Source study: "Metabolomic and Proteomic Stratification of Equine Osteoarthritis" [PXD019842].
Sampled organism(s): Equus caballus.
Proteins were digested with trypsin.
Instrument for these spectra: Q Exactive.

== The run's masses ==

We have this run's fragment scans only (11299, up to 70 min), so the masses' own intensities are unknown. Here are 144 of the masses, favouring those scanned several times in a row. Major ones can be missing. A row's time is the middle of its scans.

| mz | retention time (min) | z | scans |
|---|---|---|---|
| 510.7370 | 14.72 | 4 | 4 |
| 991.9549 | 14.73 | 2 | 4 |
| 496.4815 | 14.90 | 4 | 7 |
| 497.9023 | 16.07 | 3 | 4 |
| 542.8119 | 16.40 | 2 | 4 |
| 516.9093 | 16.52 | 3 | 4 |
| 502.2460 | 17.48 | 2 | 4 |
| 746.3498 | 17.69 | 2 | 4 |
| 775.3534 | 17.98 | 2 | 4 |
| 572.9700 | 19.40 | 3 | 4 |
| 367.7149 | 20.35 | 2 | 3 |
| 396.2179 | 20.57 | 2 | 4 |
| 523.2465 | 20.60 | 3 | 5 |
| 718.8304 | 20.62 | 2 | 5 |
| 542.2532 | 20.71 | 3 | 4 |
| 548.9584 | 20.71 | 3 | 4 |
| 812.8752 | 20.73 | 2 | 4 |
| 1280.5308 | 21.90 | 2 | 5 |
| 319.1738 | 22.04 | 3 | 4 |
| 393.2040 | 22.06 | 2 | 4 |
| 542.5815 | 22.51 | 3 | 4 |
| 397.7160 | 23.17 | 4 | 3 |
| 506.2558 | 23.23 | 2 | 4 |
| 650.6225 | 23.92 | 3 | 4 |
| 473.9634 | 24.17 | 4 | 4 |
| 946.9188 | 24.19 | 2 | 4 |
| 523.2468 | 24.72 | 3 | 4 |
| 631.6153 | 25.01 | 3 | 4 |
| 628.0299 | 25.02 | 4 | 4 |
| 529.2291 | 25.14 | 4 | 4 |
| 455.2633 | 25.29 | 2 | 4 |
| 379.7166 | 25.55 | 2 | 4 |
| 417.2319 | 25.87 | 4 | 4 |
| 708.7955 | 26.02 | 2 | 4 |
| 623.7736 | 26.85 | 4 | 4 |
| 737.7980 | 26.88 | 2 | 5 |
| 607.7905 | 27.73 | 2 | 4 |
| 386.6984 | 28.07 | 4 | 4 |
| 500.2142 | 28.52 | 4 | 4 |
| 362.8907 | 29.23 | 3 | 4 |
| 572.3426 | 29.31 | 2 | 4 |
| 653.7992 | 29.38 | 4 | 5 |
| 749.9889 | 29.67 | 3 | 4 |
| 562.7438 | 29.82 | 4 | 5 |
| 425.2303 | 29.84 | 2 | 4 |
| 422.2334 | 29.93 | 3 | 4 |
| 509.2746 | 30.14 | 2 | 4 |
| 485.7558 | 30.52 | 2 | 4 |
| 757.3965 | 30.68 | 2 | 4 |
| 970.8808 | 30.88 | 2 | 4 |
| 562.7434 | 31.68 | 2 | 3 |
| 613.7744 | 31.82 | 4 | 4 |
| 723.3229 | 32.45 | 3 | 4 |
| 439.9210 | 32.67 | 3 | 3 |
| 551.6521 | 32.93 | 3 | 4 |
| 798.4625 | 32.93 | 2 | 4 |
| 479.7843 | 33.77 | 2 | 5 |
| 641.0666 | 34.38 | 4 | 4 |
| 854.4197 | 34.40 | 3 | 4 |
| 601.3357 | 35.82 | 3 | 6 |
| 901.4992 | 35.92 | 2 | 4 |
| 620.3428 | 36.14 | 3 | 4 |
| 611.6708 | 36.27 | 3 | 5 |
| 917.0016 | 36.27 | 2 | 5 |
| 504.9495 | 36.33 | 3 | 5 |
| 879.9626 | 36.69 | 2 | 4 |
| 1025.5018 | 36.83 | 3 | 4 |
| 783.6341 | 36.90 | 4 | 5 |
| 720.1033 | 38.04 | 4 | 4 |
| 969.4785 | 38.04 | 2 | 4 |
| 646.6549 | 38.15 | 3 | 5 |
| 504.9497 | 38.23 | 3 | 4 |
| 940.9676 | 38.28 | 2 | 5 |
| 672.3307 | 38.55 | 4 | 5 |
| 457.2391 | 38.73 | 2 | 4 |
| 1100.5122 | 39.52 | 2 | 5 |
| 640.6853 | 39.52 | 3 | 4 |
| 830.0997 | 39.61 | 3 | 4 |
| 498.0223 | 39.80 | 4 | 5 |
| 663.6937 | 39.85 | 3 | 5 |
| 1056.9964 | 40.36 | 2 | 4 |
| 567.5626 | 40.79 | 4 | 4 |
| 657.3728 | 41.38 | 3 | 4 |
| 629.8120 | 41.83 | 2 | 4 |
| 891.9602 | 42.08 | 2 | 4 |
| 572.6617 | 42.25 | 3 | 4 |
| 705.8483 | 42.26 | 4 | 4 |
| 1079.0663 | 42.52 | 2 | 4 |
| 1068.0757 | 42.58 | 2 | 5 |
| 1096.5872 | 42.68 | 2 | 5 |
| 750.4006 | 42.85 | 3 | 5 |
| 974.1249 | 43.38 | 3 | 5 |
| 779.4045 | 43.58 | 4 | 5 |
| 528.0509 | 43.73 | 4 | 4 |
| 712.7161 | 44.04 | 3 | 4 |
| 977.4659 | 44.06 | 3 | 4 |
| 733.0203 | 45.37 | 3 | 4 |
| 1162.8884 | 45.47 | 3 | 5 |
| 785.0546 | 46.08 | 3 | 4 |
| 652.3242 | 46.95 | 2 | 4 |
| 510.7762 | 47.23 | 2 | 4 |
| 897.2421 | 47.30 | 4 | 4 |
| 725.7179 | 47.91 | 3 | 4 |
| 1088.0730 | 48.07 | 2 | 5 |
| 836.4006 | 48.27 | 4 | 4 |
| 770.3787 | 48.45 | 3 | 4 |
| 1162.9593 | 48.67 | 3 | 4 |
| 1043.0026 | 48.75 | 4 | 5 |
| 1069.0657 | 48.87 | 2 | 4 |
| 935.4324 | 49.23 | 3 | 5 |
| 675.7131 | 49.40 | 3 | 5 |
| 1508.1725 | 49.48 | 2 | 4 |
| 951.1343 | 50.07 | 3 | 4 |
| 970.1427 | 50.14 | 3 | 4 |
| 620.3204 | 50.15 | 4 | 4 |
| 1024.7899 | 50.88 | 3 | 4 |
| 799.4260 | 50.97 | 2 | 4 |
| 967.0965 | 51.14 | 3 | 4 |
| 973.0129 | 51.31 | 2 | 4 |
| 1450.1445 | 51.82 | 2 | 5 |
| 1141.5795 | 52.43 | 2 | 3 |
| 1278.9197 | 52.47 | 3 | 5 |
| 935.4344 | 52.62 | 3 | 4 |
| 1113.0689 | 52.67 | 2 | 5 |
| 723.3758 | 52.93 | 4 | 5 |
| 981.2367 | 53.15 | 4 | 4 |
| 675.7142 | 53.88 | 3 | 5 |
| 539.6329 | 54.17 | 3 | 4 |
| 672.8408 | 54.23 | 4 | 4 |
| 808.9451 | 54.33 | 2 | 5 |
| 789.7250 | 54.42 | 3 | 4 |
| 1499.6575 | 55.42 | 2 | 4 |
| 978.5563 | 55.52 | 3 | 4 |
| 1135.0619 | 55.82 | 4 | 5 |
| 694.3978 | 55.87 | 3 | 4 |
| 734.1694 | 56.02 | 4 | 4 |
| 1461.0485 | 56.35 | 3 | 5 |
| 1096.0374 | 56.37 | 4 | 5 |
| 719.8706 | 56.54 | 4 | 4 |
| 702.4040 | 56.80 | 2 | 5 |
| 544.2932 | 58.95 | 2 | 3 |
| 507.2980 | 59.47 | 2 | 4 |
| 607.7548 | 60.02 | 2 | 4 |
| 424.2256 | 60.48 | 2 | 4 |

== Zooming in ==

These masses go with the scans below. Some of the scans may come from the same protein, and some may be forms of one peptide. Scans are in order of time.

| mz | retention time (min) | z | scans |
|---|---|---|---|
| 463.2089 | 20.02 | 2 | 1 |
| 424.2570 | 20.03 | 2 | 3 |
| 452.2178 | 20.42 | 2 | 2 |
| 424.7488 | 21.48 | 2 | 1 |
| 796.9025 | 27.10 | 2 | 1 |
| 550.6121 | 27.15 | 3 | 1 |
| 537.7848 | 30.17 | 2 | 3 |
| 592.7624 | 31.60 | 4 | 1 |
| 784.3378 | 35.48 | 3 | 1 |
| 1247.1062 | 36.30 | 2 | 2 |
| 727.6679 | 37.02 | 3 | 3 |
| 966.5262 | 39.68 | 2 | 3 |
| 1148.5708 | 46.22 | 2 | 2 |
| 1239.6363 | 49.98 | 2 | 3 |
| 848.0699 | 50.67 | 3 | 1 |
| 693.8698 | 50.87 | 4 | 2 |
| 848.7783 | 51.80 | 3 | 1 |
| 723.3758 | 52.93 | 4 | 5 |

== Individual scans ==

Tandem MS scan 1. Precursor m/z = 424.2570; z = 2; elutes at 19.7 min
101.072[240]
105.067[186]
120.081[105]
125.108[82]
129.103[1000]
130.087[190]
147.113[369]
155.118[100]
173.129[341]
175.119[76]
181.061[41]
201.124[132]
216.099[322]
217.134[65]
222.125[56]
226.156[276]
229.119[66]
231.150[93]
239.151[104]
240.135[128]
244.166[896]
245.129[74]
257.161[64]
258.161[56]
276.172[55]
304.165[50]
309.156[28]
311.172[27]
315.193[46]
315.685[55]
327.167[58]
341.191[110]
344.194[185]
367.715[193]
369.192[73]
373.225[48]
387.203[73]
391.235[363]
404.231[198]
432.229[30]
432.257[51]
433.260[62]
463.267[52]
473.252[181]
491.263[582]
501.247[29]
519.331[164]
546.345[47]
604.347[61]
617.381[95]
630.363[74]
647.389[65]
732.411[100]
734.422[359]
Candidate sequences: {"LSQKFPK": "99%"}
Interpreted peaks: 101.07 [immonium Q]; 120.08 [immonium F]; 129.10 [y1-H2O+]; 130.09 [y1-NH3+]; 147.11 [y1+]; 173.13 [a2+]; 201.12 [b2+]; 226.16 [y2-H2O+]; 244.17 [y2+]; 311.17 [b3-H2O+]; 315.69 [y5-NH3++]; 344.19 [int SQK]; 367.72 [y6++]; 373.23 [y3-H2O+]; 391.24 [y3+]; 404.23 [int QKF]; 491.26 [int SQKF]; 519.33 [y4+]; 604.35 [b5+]; 630.36 [y5-NH3+]; 647.39 [y5+]; 734.42 [y6+]

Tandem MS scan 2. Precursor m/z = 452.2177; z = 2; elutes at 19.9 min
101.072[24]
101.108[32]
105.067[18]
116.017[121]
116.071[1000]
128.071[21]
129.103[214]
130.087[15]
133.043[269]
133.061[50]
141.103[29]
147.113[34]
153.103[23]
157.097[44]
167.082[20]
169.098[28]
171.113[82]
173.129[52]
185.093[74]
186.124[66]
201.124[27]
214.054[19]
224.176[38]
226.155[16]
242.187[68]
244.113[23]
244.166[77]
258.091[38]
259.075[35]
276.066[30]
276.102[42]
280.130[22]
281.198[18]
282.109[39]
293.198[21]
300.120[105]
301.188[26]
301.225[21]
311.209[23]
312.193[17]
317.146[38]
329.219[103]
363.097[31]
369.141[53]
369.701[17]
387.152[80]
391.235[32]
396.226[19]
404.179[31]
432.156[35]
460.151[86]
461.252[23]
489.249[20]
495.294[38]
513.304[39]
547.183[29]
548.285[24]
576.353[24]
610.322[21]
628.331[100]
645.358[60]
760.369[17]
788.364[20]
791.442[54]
Candidate sequences: {"KLSPSDC(+57.02)P": "95%"}
Interpreted peaks: 101.11 [a1+]; 116.07 [y1+]; 133.04 [immonium C(cam)]; 157.10 [int SP-CO]; 167.08 [int SP-H2O]; 173.13 [int LS-CO]; 185.09 [int SP]; 201.12 [int LS]; 224.18 [b2-H2O+]; 242.19 [b2+]; 258.09 [y2-H2O+]; 276.07 [int DC(+57.02)]; 276.10 [y2+]; 282.11 [int PSD-H2O]; 300.12 [int PSD]; 301.23 [a3+]; 311.21 [b3-H2O+]; 312.19 [b3-NH3+]; 329.22 [b3+]; 363.10 [int SDC(+57.02)]; 387.15 [int SPSD]; 460.15 [y4-H2O+]; 495.29 [b5-H2O+]; 513.30 [b5+]; 610.32 [b6-H2O+]; 628.33 [b6+]; 760.37 [a7+]; 788.36 [b7+]

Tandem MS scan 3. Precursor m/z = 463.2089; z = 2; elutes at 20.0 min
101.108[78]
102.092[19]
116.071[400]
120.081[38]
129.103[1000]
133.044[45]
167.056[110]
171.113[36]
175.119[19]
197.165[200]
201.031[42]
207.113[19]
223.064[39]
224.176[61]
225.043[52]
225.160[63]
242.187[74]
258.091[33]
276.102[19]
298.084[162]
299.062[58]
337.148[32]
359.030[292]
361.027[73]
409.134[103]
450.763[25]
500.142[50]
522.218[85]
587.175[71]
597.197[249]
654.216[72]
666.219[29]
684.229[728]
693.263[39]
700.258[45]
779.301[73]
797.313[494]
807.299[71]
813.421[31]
Against scan 2, this peptide measures about 21.98 Da heavier. The peaks in common include that scan's b2+, y1+ and y2+.
Candidate sequences: {"KLSPSDC(+57.02)P with a sodium ion in place of a proton (+21.982 Da) (unlocalised)": "90%"}
Interpreted peaks: 101.11 [a1+]; 116.07 [y1+]; 133.04 [immonium C(cam)]; 224.18 [b2-H2O+]; 225.16 [b2-NH3+]; 242.19 [b2+]; 258.09 [y2-H2O+]; 276.10 [y2+]; 409.13 [int SPSD(+21.98)]; 500.14 [y4+]; 597.20 [y5+]; 666.22 [y6-H2O+]; 684.23 [y6+]; 779.30 [y7-H2O+]; 797.31 [y7+]

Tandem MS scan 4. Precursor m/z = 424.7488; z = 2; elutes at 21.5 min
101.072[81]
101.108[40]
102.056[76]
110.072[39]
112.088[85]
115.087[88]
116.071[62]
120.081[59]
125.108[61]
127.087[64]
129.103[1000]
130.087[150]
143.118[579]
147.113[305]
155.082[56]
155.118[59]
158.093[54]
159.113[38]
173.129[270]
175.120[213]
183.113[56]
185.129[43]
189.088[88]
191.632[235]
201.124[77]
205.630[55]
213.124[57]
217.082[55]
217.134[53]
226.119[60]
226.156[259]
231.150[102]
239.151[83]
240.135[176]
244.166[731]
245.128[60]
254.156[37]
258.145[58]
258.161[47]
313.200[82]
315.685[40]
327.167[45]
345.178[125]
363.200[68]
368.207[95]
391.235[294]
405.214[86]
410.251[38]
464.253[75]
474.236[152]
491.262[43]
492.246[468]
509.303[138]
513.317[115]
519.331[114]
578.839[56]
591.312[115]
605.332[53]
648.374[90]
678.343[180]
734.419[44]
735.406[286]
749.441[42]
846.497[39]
Compared with scan 1, the neutral mass is about 0.98 Da heavier. Recurring here: that scan's b2+, y1+, y2+, y3+ and y4+. Moved by the same mass, divided by the ion's charge: that scan's b5+ to 605.33, y5+ to 648.37, y6+ to 735.41, y6++ to 368.21.
Candidate sequences: {"LSQ(+0.98)KFPK": "99%"}
Interpreted peaks: 101.11 [immonium K]; 120.08 [immonium F]; 129.10 [y1-H2O+]; 130.09 [y1-NH3+]; 147.11 [y1+]; 173.13 [a2+]; 183.11 [b2-H2O+]; 201.12 [b2+]; 226.16 [y2-H2O+]; 244.17 [y2+]; 327.17 [int SQ(+0.98)K-H2O]; 345.18 [int SQ(+0.98)K]; 368.21 [y6++]; 391.24 [y3+]; 405.21 [int Q(+0.98)KF]; 492.25 [int SQ(+0.98)KF]; 519.33 [y4+]; 605.33 [b5+]; 648.37 [y5+]; 735.41 [y6+]

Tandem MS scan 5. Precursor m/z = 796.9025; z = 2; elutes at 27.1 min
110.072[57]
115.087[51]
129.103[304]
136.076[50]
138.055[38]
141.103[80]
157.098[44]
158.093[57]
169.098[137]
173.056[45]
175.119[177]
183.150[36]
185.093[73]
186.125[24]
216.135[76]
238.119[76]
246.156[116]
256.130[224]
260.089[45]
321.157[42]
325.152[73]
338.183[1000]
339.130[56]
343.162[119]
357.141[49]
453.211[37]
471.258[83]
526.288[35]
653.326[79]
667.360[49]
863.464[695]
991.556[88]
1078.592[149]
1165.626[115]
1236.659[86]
Candidate sequences: {"GDSPASSKPISIDYR": "99%"}
Interpreted peaks: 136.08 [immonium Y]; 141.10 [int PA-CO]; 157.10 [int SP-CO]; 158.09 [y1-NH3+]; 169.10 [int PA]; 173.06 [b2+]; 175.12 [y1+]; 185.09 [int SP]; 216.14 [int SK]; 238.12 [int SPA-H2O]; 256.13 [int SPA]; 260.09 [b3+]; 321.16 [y2-NH3+]; 338.18 [y2+]; 339.13 [b4-H2O+]; 343.16 [int SPAS]; 357.14 [b4+]; 453.21 [y3+]; 471.26 [int PASSK]; 526.29 [int PISID]; 653.33 [y5+]; 667.36 [y12++]; 863.46 [y7+]; 991.56 [y8+]; 1078.59 [y9+]; 1165.63 [y10+]; 1236.66 [y11+]

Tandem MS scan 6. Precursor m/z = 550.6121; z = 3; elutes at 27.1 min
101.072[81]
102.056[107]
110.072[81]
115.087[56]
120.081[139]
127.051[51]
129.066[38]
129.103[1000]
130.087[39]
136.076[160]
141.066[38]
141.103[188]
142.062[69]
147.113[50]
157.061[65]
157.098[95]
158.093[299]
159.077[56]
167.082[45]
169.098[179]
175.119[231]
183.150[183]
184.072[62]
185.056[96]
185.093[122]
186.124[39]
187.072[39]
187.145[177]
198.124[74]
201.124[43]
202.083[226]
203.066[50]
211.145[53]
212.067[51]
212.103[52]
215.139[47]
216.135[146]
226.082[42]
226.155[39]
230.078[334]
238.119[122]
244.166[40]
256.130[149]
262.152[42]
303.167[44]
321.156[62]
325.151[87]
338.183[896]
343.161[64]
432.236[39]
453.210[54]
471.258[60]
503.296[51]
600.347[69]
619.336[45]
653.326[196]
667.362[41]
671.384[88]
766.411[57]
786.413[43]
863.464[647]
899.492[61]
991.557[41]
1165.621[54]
Against scan 5, this peptide measures about 57.02 Da heavier. The peaks in common include scan 5's y1+, y2+, y3+, y5+, y7+, y8+, y10+ and y12++. Moved by the same mass: that scan's b2+ to 230.08.
Candidate sequences: {"(+57.02)-GDSPASSKPISIDYR": "60%", "GD(+57.02)SPASSKPISIDYR": "10%"}
Interpreted peaks for the first candidate: 136.08 [immonium Y]; 141.07 [int AS-H2O]; 141.10 [int PA-CO]; 157.10 [int SP-CO]; 158.09 [y1-NH3+]; 159.08 [int AS]; 167.08 [int SP-H2O]; 169.10 [int PA]; 175.12 [y1+]; 183.15 [int PI-CO]; 185.06 [int DS-H2O]; 185.09 [int SP]; 198.12 [int SK-H2O]; 201.12 [int IS]; 202.08 [a2+]; 203.07 [int DS]; 211.15 [int PI]; 212.07 [b2-H2O+]; 216.14 [int SK]; 226.16 [int KP]; 230.08 [b2+]; 238.12 [int SPA-H2O]; 256.13 [int SPA]; 303.17 [int SSK]; 321.16 [y2-NH3+]; 338.18 [y2+]; 343.16 [int SPAS]; 432.24 [y7++]; 453.21 [y3+]; 471.26 [int PASSK]; 653.33 [y5+]; 667.36 [y12++]; 766.41 [y6+]; 863.46 [y7+]; 991.56 [y8+]; 1165.62 [y10+]

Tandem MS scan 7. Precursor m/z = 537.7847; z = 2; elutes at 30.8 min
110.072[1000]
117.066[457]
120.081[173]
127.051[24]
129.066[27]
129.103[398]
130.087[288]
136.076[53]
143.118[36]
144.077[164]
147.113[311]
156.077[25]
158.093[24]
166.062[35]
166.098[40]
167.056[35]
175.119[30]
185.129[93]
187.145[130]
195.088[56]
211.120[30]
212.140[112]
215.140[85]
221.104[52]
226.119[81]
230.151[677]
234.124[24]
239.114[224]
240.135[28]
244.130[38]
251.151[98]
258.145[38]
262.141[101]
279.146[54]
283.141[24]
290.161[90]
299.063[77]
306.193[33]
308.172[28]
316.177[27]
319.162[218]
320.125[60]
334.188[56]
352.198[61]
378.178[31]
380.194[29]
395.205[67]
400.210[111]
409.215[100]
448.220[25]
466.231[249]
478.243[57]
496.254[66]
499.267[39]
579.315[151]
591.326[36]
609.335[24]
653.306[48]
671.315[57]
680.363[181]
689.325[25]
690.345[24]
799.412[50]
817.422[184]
Candidate sequences: {"(+57.02)-SLHTLFGDK": "75%"}
Interpreted peaks: 110.07 [immonium H]; 117.07 [a1+]; 120.08 [immonium F]; 129.10 [y1-H2O+]; 130.09 [y1-NH3+]; 147.11 [y1+]; 187.15 [int TL-CO]; 211.12 [int HT-CO]; 215.14 [int TL]; 221.10 [int HT-H2O]; 230.15 [a2+]; 239.11 [int HT]; 240.14 [b2-H2O+]; 244.13 [y2-H2O+]; 251.15 [int LH]; 258.15 [b2+]; 262.14 [y2+]; 290.16 [y5++]; 319.16 [y3+]; 320.13 [int FGD]; 334.19 [int LHT-H2O]; 352.20 [int LHT]; 395.21 [b3+]; 400.21 [y7-H2O++]; 409.22 [y7++]; 448.22 [y4-H2O+]; 466.23 [y4+]; 478.24 [b4-H2O+]; 496.25 [b4+]; 499.27 [int HTLF]; 579.32 [y5+]; 591.33 [b5-H2O+]; 609.34 [b5+]; 680.36 [y6+]; 799.41 [y7-H2O+]; 817.42 [y7+]

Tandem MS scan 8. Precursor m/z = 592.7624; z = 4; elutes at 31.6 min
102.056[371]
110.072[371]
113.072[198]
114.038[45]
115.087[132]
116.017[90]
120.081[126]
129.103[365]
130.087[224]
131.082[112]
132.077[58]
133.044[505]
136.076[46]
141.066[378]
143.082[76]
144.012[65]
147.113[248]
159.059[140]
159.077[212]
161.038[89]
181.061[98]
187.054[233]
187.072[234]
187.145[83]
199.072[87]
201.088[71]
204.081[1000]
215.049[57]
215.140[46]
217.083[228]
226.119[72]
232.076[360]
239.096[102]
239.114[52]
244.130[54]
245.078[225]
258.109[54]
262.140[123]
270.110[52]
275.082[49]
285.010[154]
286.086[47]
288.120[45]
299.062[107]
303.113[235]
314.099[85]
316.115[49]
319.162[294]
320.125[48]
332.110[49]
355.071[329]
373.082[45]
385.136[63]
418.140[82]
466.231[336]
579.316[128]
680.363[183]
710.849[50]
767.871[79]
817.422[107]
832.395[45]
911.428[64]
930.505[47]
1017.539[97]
Candidate sequences: {"C(+57.02)AADESAENC(+57.02)DKSLHTLFGDK": "99%"}
Interpreted peaks: 102.06 [immonium E]; 110.07 [immonium H]; 115.09 [int AA-CO]; 120.08 [immonium F]; 129.10 [y1-H2O+]; 130.09 [y1-NH3+]; 131.08 [int SA-CO]; 133.04 [a1+]; 141.07 [int SA-H2O]; 143.08 [int AA]; 147.11 [y1+]; 159.08 [int SA]; 187.07 [int AD]; 187.15 [int TL-CO]; 199.07 [int ES-H2O]; 201.09 [int AE]; 204.08 [a2+]; 215.14 [int TL]; 217.08 [int ES]; 232.08 [b2+]; 239.11 [int HT]; 244.13 [y2-H2O+]; 245.08 [int DE]; 258.11 [int AAD]; 262.14 [y2+]; 270.11 [int ESA-H2O]; 275.08 [int NC(+57.02)]; 288.12 [int ESA]; 303.11 [b3+]; 314.10 [int DES-H2O]; 316.12 [int ADE]; 319.16 [y3+]; 320.13 [int FGD]; 332.11 [int DES]; 418.14 [b4+]; 466.23 [y4+]; 579.32 [y5+]; 680.36 [y6+]; 710.85 [y12++]; 767.87 [y13++]; 817.42 [y7+]; 832.40 [y14++]; 911.43 [y16++]; 930.51 [y8+]; 1017.54 [y9+]

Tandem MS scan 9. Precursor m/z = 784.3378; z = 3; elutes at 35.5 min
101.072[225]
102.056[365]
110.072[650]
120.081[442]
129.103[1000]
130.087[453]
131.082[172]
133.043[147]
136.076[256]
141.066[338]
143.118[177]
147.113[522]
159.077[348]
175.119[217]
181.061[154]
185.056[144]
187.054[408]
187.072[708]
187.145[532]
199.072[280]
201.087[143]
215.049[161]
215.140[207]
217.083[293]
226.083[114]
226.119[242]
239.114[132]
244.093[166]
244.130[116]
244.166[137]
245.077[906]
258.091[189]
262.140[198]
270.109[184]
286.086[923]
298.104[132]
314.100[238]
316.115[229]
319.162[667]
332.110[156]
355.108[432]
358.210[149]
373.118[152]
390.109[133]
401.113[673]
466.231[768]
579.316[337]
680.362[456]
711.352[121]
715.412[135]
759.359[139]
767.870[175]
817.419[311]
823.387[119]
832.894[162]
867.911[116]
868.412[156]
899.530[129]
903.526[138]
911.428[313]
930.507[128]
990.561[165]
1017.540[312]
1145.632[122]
Compared with scan 8, the neutral mass is about 17.03 Da lighter. Shared peaks include scan 8's y4+, y5+, y6+, y7+, y8+, y9+, y13++ and y16++. Moved by the same mass: scan 8's b2+ to 215.05, b3+ to 286.09, b4+ to 401.11.
Candidate sequences: {"C(+39.99)AADESAENC(+57.02)DKSLHTLFGDK": "75%"}
Interpreted peaks: 102.06 [immonium E]; 110.07 [immonium H]; 120.08 [immonium F]; 129.10 [y1-H2O+]; 130.09 [y1-NH3+]; 131.08 [int SA-CO]; 133.04 [immonium C(cam)]; 141.07 [int SA-H2O]; 147.11 [y1+]; 159.08 [int SA]; 187.05 [a2+]; 187.07 [int AD]; 187.15 [int TL-CO]; 199.07 [int ES-H2O]; 201.09 [int AE]; 215.05 [b2+]; 215.14 [int TL]; 217.08 [int ES]; 226.08 [int EN-H2O]; 239.11 [int HT]; 244.09 [int EN]; 244.13 [y2-H2O+]; 245.08 [int DE]; 258.09 [a3+]; 262.14 [y2+]; 286.09 [b3+]; 298.10 [int ADE-H2O]; 314.10 [int DES-H2O]; 316.12 [int ADE]; 319.16 [y3+]; 332.11 [int DES]; 373.12 [a4+]; 390.11 [int NC(+57.02)D]; 401.11 [b4+]; 466.23 [y4+]; 579.32 [y5+]; 680.36 [y6+]; 759.36 [y13-NH3++]; 767.87 [y13++]; 817.42 [y7+]; 823.39 [y14-H2O++]; 867.91 [y15++]; 868.41 [y15++ isotope]; 911.43 [y16++]; 930.51 [y8+]; 1017.54 [y9+]; 1145.63 [y10+]

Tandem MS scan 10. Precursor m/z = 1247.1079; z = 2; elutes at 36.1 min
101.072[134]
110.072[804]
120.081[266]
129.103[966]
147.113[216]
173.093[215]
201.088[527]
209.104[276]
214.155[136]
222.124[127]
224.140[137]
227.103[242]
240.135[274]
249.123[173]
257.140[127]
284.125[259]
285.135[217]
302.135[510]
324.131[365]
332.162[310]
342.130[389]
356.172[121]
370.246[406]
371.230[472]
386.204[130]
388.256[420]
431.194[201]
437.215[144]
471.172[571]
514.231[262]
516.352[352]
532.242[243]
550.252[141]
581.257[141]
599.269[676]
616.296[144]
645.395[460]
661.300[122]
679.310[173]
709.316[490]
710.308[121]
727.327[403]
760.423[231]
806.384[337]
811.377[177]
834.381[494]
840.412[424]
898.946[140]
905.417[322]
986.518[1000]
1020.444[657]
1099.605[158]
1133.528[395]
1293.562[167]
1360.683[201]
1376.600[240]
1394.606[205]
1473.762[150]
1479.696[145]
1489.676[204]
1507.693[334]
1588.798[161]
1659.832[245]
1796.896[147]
Candidate sequences: {"AETFTFHADIC(+57.02)TLPEDEKQIK": "99%"}
Interpreted peaks: 101.07 [immonium Q]; 110.07 [immonium H]; 120.08 [immonium F]; 129.10 [y1-H2O+]; 147.11 [y1+]; 173.09 [a2+]; 201.09 [b2+]; 209.10 [int HA]; 227.10 [int PE]; 249.12 [int TF]; 257.14 [int FH-CO]; 284.13 [b3-H2O+]; 285.14 [int FH]; 302.14 [b3+]; 324.13 [int HAD]; 342.13 [int PED]; 356.17 [int FHA]; 370.25 [y3-H2O+]; 371.23 [y3-NH3+]; 386.20 [int EKQ]; 388.26 [y3+]; 431.19 [b4-H2O+]; 437.22 [int HADI]; 471.17 [int PEDE]; 516.35 [y4+]; 532.24 [b5-H2O+]; 550.25 [b5+]; 599.27 [int PEDEK]; 645.40 [y5+]; 679.31 [b6-H2O+]; 727.33 [int PEDEKQ]; 760.42 [y6+]; 806.38 [a7+]; 834.38 [b7+]; 898.95 [y15++]; 905.42 [b8+]; 986.52 [y8+]; 1020.44 [b9+]; 1099.61 [y9+]; 1133.53 [b10+]; 1293.56 [b11+]; 1360.68 [y11+]; 1376.60 [b12-H2O+]; 1394.61 [b12+]; 1473.76 [y12+]; 1479.70 [a13+]; 1489.68 [b13-H2O+]; 1507.69 [b13+]; 1588.80 [y13+]; 1659.83 [y14+]; 1796.90 [y15+]

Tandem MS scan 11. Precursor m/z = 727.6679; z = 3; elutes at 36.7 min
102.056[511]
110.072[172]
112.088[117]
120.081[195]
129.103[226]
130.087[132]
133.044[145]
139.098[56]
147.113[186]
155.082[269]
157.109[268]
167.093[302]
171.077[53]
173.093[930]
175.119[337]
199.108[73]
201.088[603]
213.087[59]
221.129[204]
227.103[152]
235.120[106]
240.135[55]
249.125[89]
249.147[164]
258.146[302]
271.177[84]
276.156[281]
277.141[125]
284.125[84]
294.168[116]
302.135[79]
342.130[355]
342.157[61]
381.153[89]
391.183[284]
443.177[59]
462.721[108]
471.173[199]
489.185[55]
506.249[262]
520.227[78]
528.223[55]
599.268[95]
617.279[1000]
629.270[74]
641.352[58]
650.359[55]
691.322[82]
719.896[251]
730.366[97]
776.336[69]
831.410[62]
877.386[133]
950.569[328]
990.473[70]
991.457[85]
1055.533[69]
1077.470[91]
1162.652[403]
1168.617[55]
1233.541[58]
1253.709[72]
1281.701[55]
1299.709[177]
Against scan 10, the neutral mass is about 312.22 Da lighter. Shared peaks include scan 10's b2+, b3+ and y1+.
Candidate sequences: {"AETFTFH(+57.02)ADIC(+57.02)TLPEDEK": "55%", "AETFTFHAD(+57.02)IC(+57.02)TLPEDEK": "15%"}
Interpreted peaks for the first candidate: 102.06 [immonium E]; 110.07 [immonium H]; 120.08 [immonium F]; 129.10 [y1-H2O+]; 130.09 [y1-NH3+]; 133.04 [immonium C(cam)]; 147.11 [y1+]; 173.09 [a2+]; 199.11 [int PE-CO]; 201.09 [b2+]; 221.13 [int TF-CO]; 227.10 [int PE]; 249.13 [int TF]; 258.15 [y2-H2O+]; 276.16 [y2+]; 284.13 [b3-H2O+]; 302.14 [b3+]; 342.13 [int PED]; 342.16 [int FH(+57.02)]; 381.15 [int H(+57.02)AD]; 391.18 [y3+]; 471.17 [int PEDE]; 520.23 [y4+]; 528.22 [int FH(+57.02)AD]; 599.27 [y5-H2O+]; 617.28 [y5+]; 730.37 [y6+]; 831.41 [y7+]; 1077.47 [b9+]

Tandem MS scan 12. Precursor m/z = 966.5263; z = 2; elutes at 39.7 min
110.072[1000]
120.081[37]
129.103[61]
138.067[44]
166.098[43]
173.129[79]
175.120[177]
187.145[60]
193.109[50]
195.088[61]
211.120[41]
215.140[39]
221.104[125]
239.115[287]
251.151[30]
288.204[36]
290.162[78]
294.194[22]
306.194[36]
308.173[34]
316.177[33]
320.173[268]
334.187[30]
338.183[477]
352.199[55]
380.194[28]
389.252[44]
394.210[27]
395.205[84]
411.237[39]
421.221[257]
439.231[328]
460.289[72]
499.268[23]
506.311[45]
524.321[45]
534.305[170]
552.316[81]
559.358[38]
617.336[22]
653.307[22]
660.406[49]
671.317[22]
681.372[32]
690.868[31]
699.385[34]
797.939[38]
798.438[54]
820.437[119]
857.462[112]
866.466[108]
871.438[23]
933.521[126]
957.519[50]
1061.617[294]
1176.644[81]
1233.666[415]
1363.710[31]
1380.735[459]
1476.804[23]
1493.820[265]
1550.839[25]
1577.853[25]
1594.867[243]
Candidate sequences: {"SLHTLFGDKLC(+57.02)TVATLR": "99%"}
Interpreted peaks: 110.07 [immonium H]; 120.08 [immonium F]; 173.13 [a2+]; 175.12 [y1+]; 187.15 [int TL-CO]; 211.12 [int HT-CO]; 215.14 [int TL]; 221.10 [int HT-H2O]; 239.12 [int HT]; 251.15 [int LH]; 288.20 [y2+]; 320.17 [b3-H2O+]; 334.19 [int LHT-H2O]; 338.18 [b3+]; 352.20 [int LHT]; 389.25 [y3+]; 411.24 [a4+]; 421.22 [b4-H2O+]; 439.23 [b4+]; 460.29 [y4+]; 499.27 [int HTLF]; 524.32 [a5+]; 534.31 [b5-H2O+]; 552.32 [b5+]; 559.36 [y5+]; 617.34 [y11++]; 660.41 [y6+]; 681.37 [b6-H2O+]; 690.87 [y12++]; 699.39 [b6+]; 797.94 [y14++]; 798.44 [y14++ isotope]; 820.44 [y7+]; 857.46 [y15-H2O++]; 866.47 [y15++]; 871.44 [b8+]; 933.52 [y8+]; 957.52 [precursor-H2O++]; 1061.62 [y9+]; 1176.64 [y10+]; 1233.67 [y11+]; 1363.71 [y12-NH3+]; 1380.74 [y12+]; 1476.80 [y13-NH3+]; 1493.82 [y13+]; 1577.85 [y14-NH3+]; 1594.87 [y14+]

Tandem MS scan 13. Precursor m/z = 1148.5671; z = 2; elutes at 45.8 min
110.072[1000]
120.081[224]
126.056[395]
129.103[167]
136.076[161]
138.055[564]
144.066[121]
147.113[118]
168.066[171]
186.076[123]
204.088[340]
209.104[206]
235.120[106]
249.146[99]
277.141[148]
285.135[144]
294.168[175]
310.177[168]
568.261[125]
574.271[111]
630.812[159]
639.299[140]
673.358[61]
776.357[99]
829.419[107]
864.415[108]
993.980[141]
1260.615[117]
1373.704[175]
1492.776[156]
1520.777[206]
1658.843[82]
Candidate sequences: {"RHPYFYGPELLFHAEEYK": "99%"}
Interpreted peaks: 110.07 [immonium H]; 120.08 [immonium F]; 129.10 [y1-H2O+]; 136.08 [immonium Y]; 147.11 [y1+]; 209.10 [int HA]; 235.12 [int HP]; 277.14 [b2-NH3+]; 285.14 [int FH]; 294.17 [b2+]; 310.18 [y2+]; 568.26 [y4+]; 574.27 [b9++]; 630.81 [b10++]; 639.30 [y5+]; 776.36 [y6+]; 829.42 [b13++]; 864.42 [b6+]; 993.98 [b16++]; 1260.62 [b10+]; 1373.70 [b11+]; 1492.78 [a12+]; 1520.78 [b12+]

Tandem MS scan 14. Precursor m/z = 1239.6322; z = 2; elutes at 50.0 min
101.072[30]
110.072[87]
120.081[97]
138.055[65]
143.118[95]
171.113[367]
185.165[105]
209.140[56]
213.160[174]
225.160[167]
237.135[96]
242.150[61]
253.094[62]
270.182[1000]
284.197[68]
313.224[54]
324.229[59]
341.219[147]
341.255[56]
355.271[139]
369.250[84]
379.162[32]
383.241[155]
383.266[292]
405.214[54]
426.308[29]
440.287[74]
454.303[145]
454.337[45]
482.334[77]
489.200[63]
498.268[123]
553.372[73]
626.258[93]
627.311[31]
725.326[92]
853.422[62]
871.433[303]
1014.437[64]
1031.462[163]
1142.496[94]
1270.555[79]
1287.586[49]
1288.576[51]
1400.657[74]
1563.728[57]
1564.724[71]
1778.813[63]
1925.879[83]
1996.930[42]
Candidate sequences: {"GLVLVAFSQYLQQC(+57.02)PFEDHVK": "99%"}
Interpreted peaks: 101.07 [immonium Q]; 110.07 [immonium H]; 120.08 [immonium F]; 143.12 [a2+]; 171.11 [b2+]; 185.17 [int LV-CO]; 209.14 [int HV-CO]; 213.16 [int LV]; 237.14 [int HV]; 242.15 [int LQ]; 253.09 [int DH]; 270.18 [b3+]; 284.20 [int LVA]; 355.27 [a4+]; 379.16 [int SQY]; 383.24 [y3+]; 383.27 [b4+]; 405.21 [int QYL]; 454.34 [a5+]; 482.33 [b5+]; 489.20 [int PFED]; 498.27 [y4+]; 553.37 [b6+]; 626.26 [int PFEDH]; 627.31 [y5+]; 725.33 [int PFEDHV]; 853.42 [y7-H2O+]; 871.43 [y7+]; 1014.44 [y8-NH3+]; 1031.46 [y8+]; 1142.50 [y9-NH3+]; 1270.56 [y10-NH3+]; 1287.59 [y10+]; 1400.66 [y11+]; 1563.73 [y12+]; 1564.72 [y12+ isotope]; 1778.81 [y14+]; 1925.88 [y15+]; 1996.93 [y16+]

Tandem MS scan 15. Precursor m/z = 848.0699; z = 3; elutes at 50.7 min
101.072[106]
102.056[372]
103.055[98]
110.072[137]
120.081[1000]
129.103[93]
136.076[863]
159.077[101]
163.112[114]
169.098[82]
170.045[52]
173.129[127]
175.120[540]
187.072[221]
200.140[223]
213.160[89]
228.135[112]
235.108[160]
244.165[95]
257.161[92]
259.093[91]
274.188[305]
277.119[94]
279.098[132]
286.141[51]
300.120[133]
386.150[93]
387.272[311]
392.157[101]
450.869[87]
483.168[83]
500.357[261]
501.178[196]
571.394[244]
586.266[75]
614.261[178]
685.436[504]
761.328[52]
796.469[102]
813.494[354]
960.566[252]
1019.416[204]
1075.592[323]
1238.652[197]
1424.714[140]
Candidate sequences: {"KN(-17.03)C(+57.02)DLFEEVGEYDFQNALIVR": "70%"}
Interpreted peaks: 101.07 [immonium Q]; 102.06 [immonium E]; 120.08 [immonium F]; 136.08 [immonium Y]; 159.08 [int GE-CO]; 175.12 [y1+]; 187.07 [int GE]; 213.16 [int IV]; 257.16 [y2-NH3+]; 259.09 [int EE]; 274.19 [y2+]; 277.12 [int FE]; 279.10 [int YD]; 286.14 [int EVG]; 386.15 [b3+]; 387.27 [y3+]; 483.17 [b4-H2O+]; 500.36 [y4+]; 501.18 [b4+]; 571.39 [y5+]; 586.27 [a5+]; 614.26 [b5+]; 685.44 [y6+]; 761.33 [b6+]; 796.47 [y7-NH3+]; 813.49 [y7+]; 960.57 [y8+]; 1019.42 [b8+]; 1075.59 [y9+]; 1238.65 [y10+]; 1424.71 [y12+]

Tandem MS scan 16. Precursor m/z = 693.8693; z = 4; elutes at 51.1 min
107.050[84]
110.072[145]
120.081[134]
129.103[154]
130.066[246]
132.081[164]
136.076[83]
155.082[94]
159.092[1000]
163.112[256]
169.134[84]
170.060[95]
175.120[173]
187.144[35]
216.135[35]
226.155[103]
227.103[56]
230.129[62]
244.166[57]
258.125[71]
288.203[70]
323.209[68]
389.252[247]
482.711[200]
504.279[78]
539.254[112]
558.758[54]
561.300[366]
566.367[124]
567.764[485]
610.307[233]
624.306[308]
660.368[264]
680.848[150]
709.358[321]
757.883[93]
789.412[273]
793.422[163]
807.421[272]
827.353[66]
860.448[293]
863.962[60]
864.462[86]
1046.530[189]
Candidate sequences: {"ERGPEEEHLGILGPVIWAEVGDTIR": "99%"}
Interpreted peaks: 110.07 [immonium H]; 155.08 [int GP]; 159.09 [immonium W]; 175.12 [y1+]; 227.10 [int PE]; 230.13 [int WA-CO]; 258.13 [int WA]; 288.20 [y2+]; 389.25 [y3+]; 482.71 [b8++]; 504.28 [y4+]; 539.25 [b9++]; 558.76 [b10-H2O++]; 561.30 [y5+]; 567.76 [b10++]; 624.31 [b11++]; 660.37 [y6+]; 680.85 [b12++]; 709.36 [b13++]; 757.88 [b14++]; 789.41 [y7+]; 807.42 [b15++]; 827.35 [b7+]; 860.45 [y8+]; 863.96 [b16++]; 864.46 [b16++ isotope]; 1046.53 [y9+]

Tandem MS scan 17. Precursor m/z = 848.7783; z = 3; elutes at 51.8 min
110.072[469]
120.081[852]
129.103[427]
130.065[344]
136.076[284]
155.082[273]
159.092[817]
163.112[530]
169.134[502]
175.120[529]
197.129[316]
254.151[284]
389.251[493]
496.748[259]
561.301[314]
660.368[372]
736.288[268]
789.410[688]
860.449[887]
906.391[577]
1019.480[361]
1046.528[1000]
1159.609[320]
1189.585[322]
Candidate sequences: {"GPEEEH(+57.02)LGILGPVIWAEVGDTIR": "35%", "GPE(+57.02)EEHLGILGPVIWAEVGDTIR": "10%", "GPEEE(+57.02)HLGILGPVIWAEVGDTIR": "10%", "GPEE(+57.02)EHLGILGPVIWAEVGDTIR": "10%"}
Interpreted peaks for the first candidate: 110.07 [immonium H]; 155.08 [b2+]; 159.09 [immonium W]; 169.13 [int PV-CO]; 175.12 [y1+]; 197.13 [int PV]; 254.15 [int GPV]; 389.25 [y3+]; 561.30 [y5+]; 660.37 [y6+]; 736.29 [b6+]; 789.41 [y7+]; 860.45 [y8+]; 906.39 [b8+]; 1019.48 [b9+]; 1046.53 [y9+]; 1159.61 [y10+]; 1189.59 [b11+]

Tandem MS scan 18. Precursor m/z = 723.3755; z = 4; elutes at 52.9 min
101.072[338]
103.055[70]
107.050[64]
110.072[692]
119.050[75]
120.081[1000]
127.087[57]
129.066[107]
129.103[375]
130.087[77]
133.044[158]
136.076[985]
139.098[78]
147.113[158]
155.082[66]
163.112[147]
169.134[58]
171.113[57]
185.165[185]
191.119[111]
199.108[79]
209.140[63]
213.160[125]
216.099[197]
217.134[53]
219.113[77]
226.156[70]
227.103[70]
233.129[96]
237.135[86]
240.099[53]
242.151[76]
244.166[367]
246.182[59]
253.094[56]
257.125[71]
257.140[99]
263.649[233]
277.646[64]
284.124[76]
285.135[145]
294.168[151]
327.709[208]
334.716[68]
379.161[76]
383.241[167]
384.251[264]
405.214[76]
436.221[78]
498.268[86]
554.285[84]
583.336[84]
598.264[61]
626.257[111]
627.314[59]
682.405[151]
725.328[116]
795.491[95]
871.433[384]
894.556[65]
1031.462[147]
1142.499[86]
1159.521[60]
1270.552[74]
Against scan 14, the neutral mass is about 412.22 Da heavier. The peaks in common include scan 14's y3+, y4+, y5+, y7+ and y8+. Shifted by that mass: scan 14's b2+ to 583.34 (b5+ here), b3+ to 682.41 (b6+ here), b4+ to 795.49 (b7+ here), b5+ to 894.56 (b8+ here).
Candidate sequences: {"HFKGLVLVAFSQYLQQC(+57.02)PFEDHVK": "99%"}
Interpreted peaks: 101.07 [immonium Q]; 110.07 [immonium H]; 120.08 [immonium F]; 129.10 [y1-H2O+]; 130.09 [y1-NH3+]; 133.04 [immonium C(cam)]; 136.08 [immonium Y]; 147.11 [y1+]; 171.11 [int GL]; 185.17 [int LV-CO]; 191.12 [int AF-CO]; 209.14 [int HV-CO]; 213.16 [int LV]; 216.10 [int SQ]; 219.11 [int AF]; 237.14 [int HV]; 242.15 [int LQ]; 246.18 [y2+]; 253.09 [int DH]; 257.13 [int QQ]; 257.14 [a2+]; 285.14 [b2+]; 379.16 [int SQY]; 383.24 [y3+]; 405.21 [int QYL]; 436.22 [y7++]; 498.27 [y4+]; 583.34 [b5+]; 626.26 [int PFEDH]; 627.31 [y5+]; 682.41 [b6+]; 725.33 [int PFEDHV]; 795.49 [b7+]; 871.43 [y7+]; 894.56 [b8+]; 1031.46 [y8+]; 1142.50 [y9-NH3+]; 1159.52 [y9+]; 1270.55 [y10-NH3+]

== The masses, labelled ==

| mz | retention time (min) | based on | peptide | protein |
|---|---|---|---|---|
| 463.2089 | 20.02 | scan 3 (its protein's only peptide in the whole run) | KLSPSDC(+57.02)P + a sodium ion in place of a proton (+21.982 Da) (site open) | Ig-like domain-containing protein (A0A9L0SVH0) (rests on one peptide) |
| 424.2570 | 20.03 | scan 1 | LSQKFPK | ALB |
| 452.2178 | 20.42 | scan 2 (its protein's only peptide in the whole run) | KLSPSDC(+57.02)P | Ig-like domain-containing protein (A0A9L0SVH0) (rests on one peptide) |
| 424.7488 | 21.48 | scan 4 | LSQ(+0.98)KFPK | ALB |
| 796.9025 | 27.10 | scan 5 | GDSPASSKPISIDYR | FN1 |
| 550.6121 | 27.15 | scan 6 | (+57.02)-GDSPASSKPISIDYR (uncertain) | FN1, if the peptide is right |
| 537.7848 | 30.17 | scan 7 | (+57.02)-SLHTLFGDK (uncertain) | ALB, if the peptide is right |
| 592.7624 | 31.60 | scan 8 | C(+57.02)AADESAENC(+57.02)DKSLHTLFGDK | ALB |
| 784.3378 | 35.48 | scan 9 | C(+39.99)AADESAENC(+57.02)DKSLHTLFGDK (uncertain) | ALB, if the peptide is right |
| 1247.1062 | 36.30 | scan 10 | AETFTFHADIC(+57.02)TLPEDEKQIK | ALB |
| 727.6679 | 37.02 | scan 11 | AETFTFH(+57.02)ADIC(+57.02)TLPEDEK (uncertain) | ALB, if the peptide is right |
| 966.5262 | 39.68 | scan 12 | SLHTLFGDKLC(+57.02)TVATLR | ALB |
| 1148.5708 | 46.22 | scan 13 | RHPYFYGPELLFHAEEYK | ALB |
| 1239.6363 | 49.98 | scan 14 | GLVLVAFSQYLQQC(+57.02)PFEDHVK | ALB |
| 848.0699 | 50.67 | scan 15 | KN(-17.03)C(+57.02)DLFEEVGEYDFQNALIVR (uncertain) | ALB, if the peptide is right |
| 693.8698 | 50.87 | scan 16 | ERGPEEEHLGILGPVIWAEVGDTIR | Ceruloplasmin (F6PQ46) |
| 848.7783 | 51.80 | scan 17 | GPEEEH(+57.02)LGILGPVIWAEVGDTIR (only a guess) | Ceruloplasmin (F6PQ46), if the peptide is right |
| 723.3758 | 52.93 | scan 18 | HFKGLVLVAFSQYLQQC(+57.02)PFEDHVK | ALB |

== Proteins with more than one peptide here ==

- Scans 1, 4, 8, 10, 12, 13, 14 and 18: 7 peptides of Albumin (ALB, P35747). These scans cover residues 42-65, 77-105, 168-185, 242-248 and 527-547 of its 607 residues. Scans 7, 9, 11 and 15 may belong here too.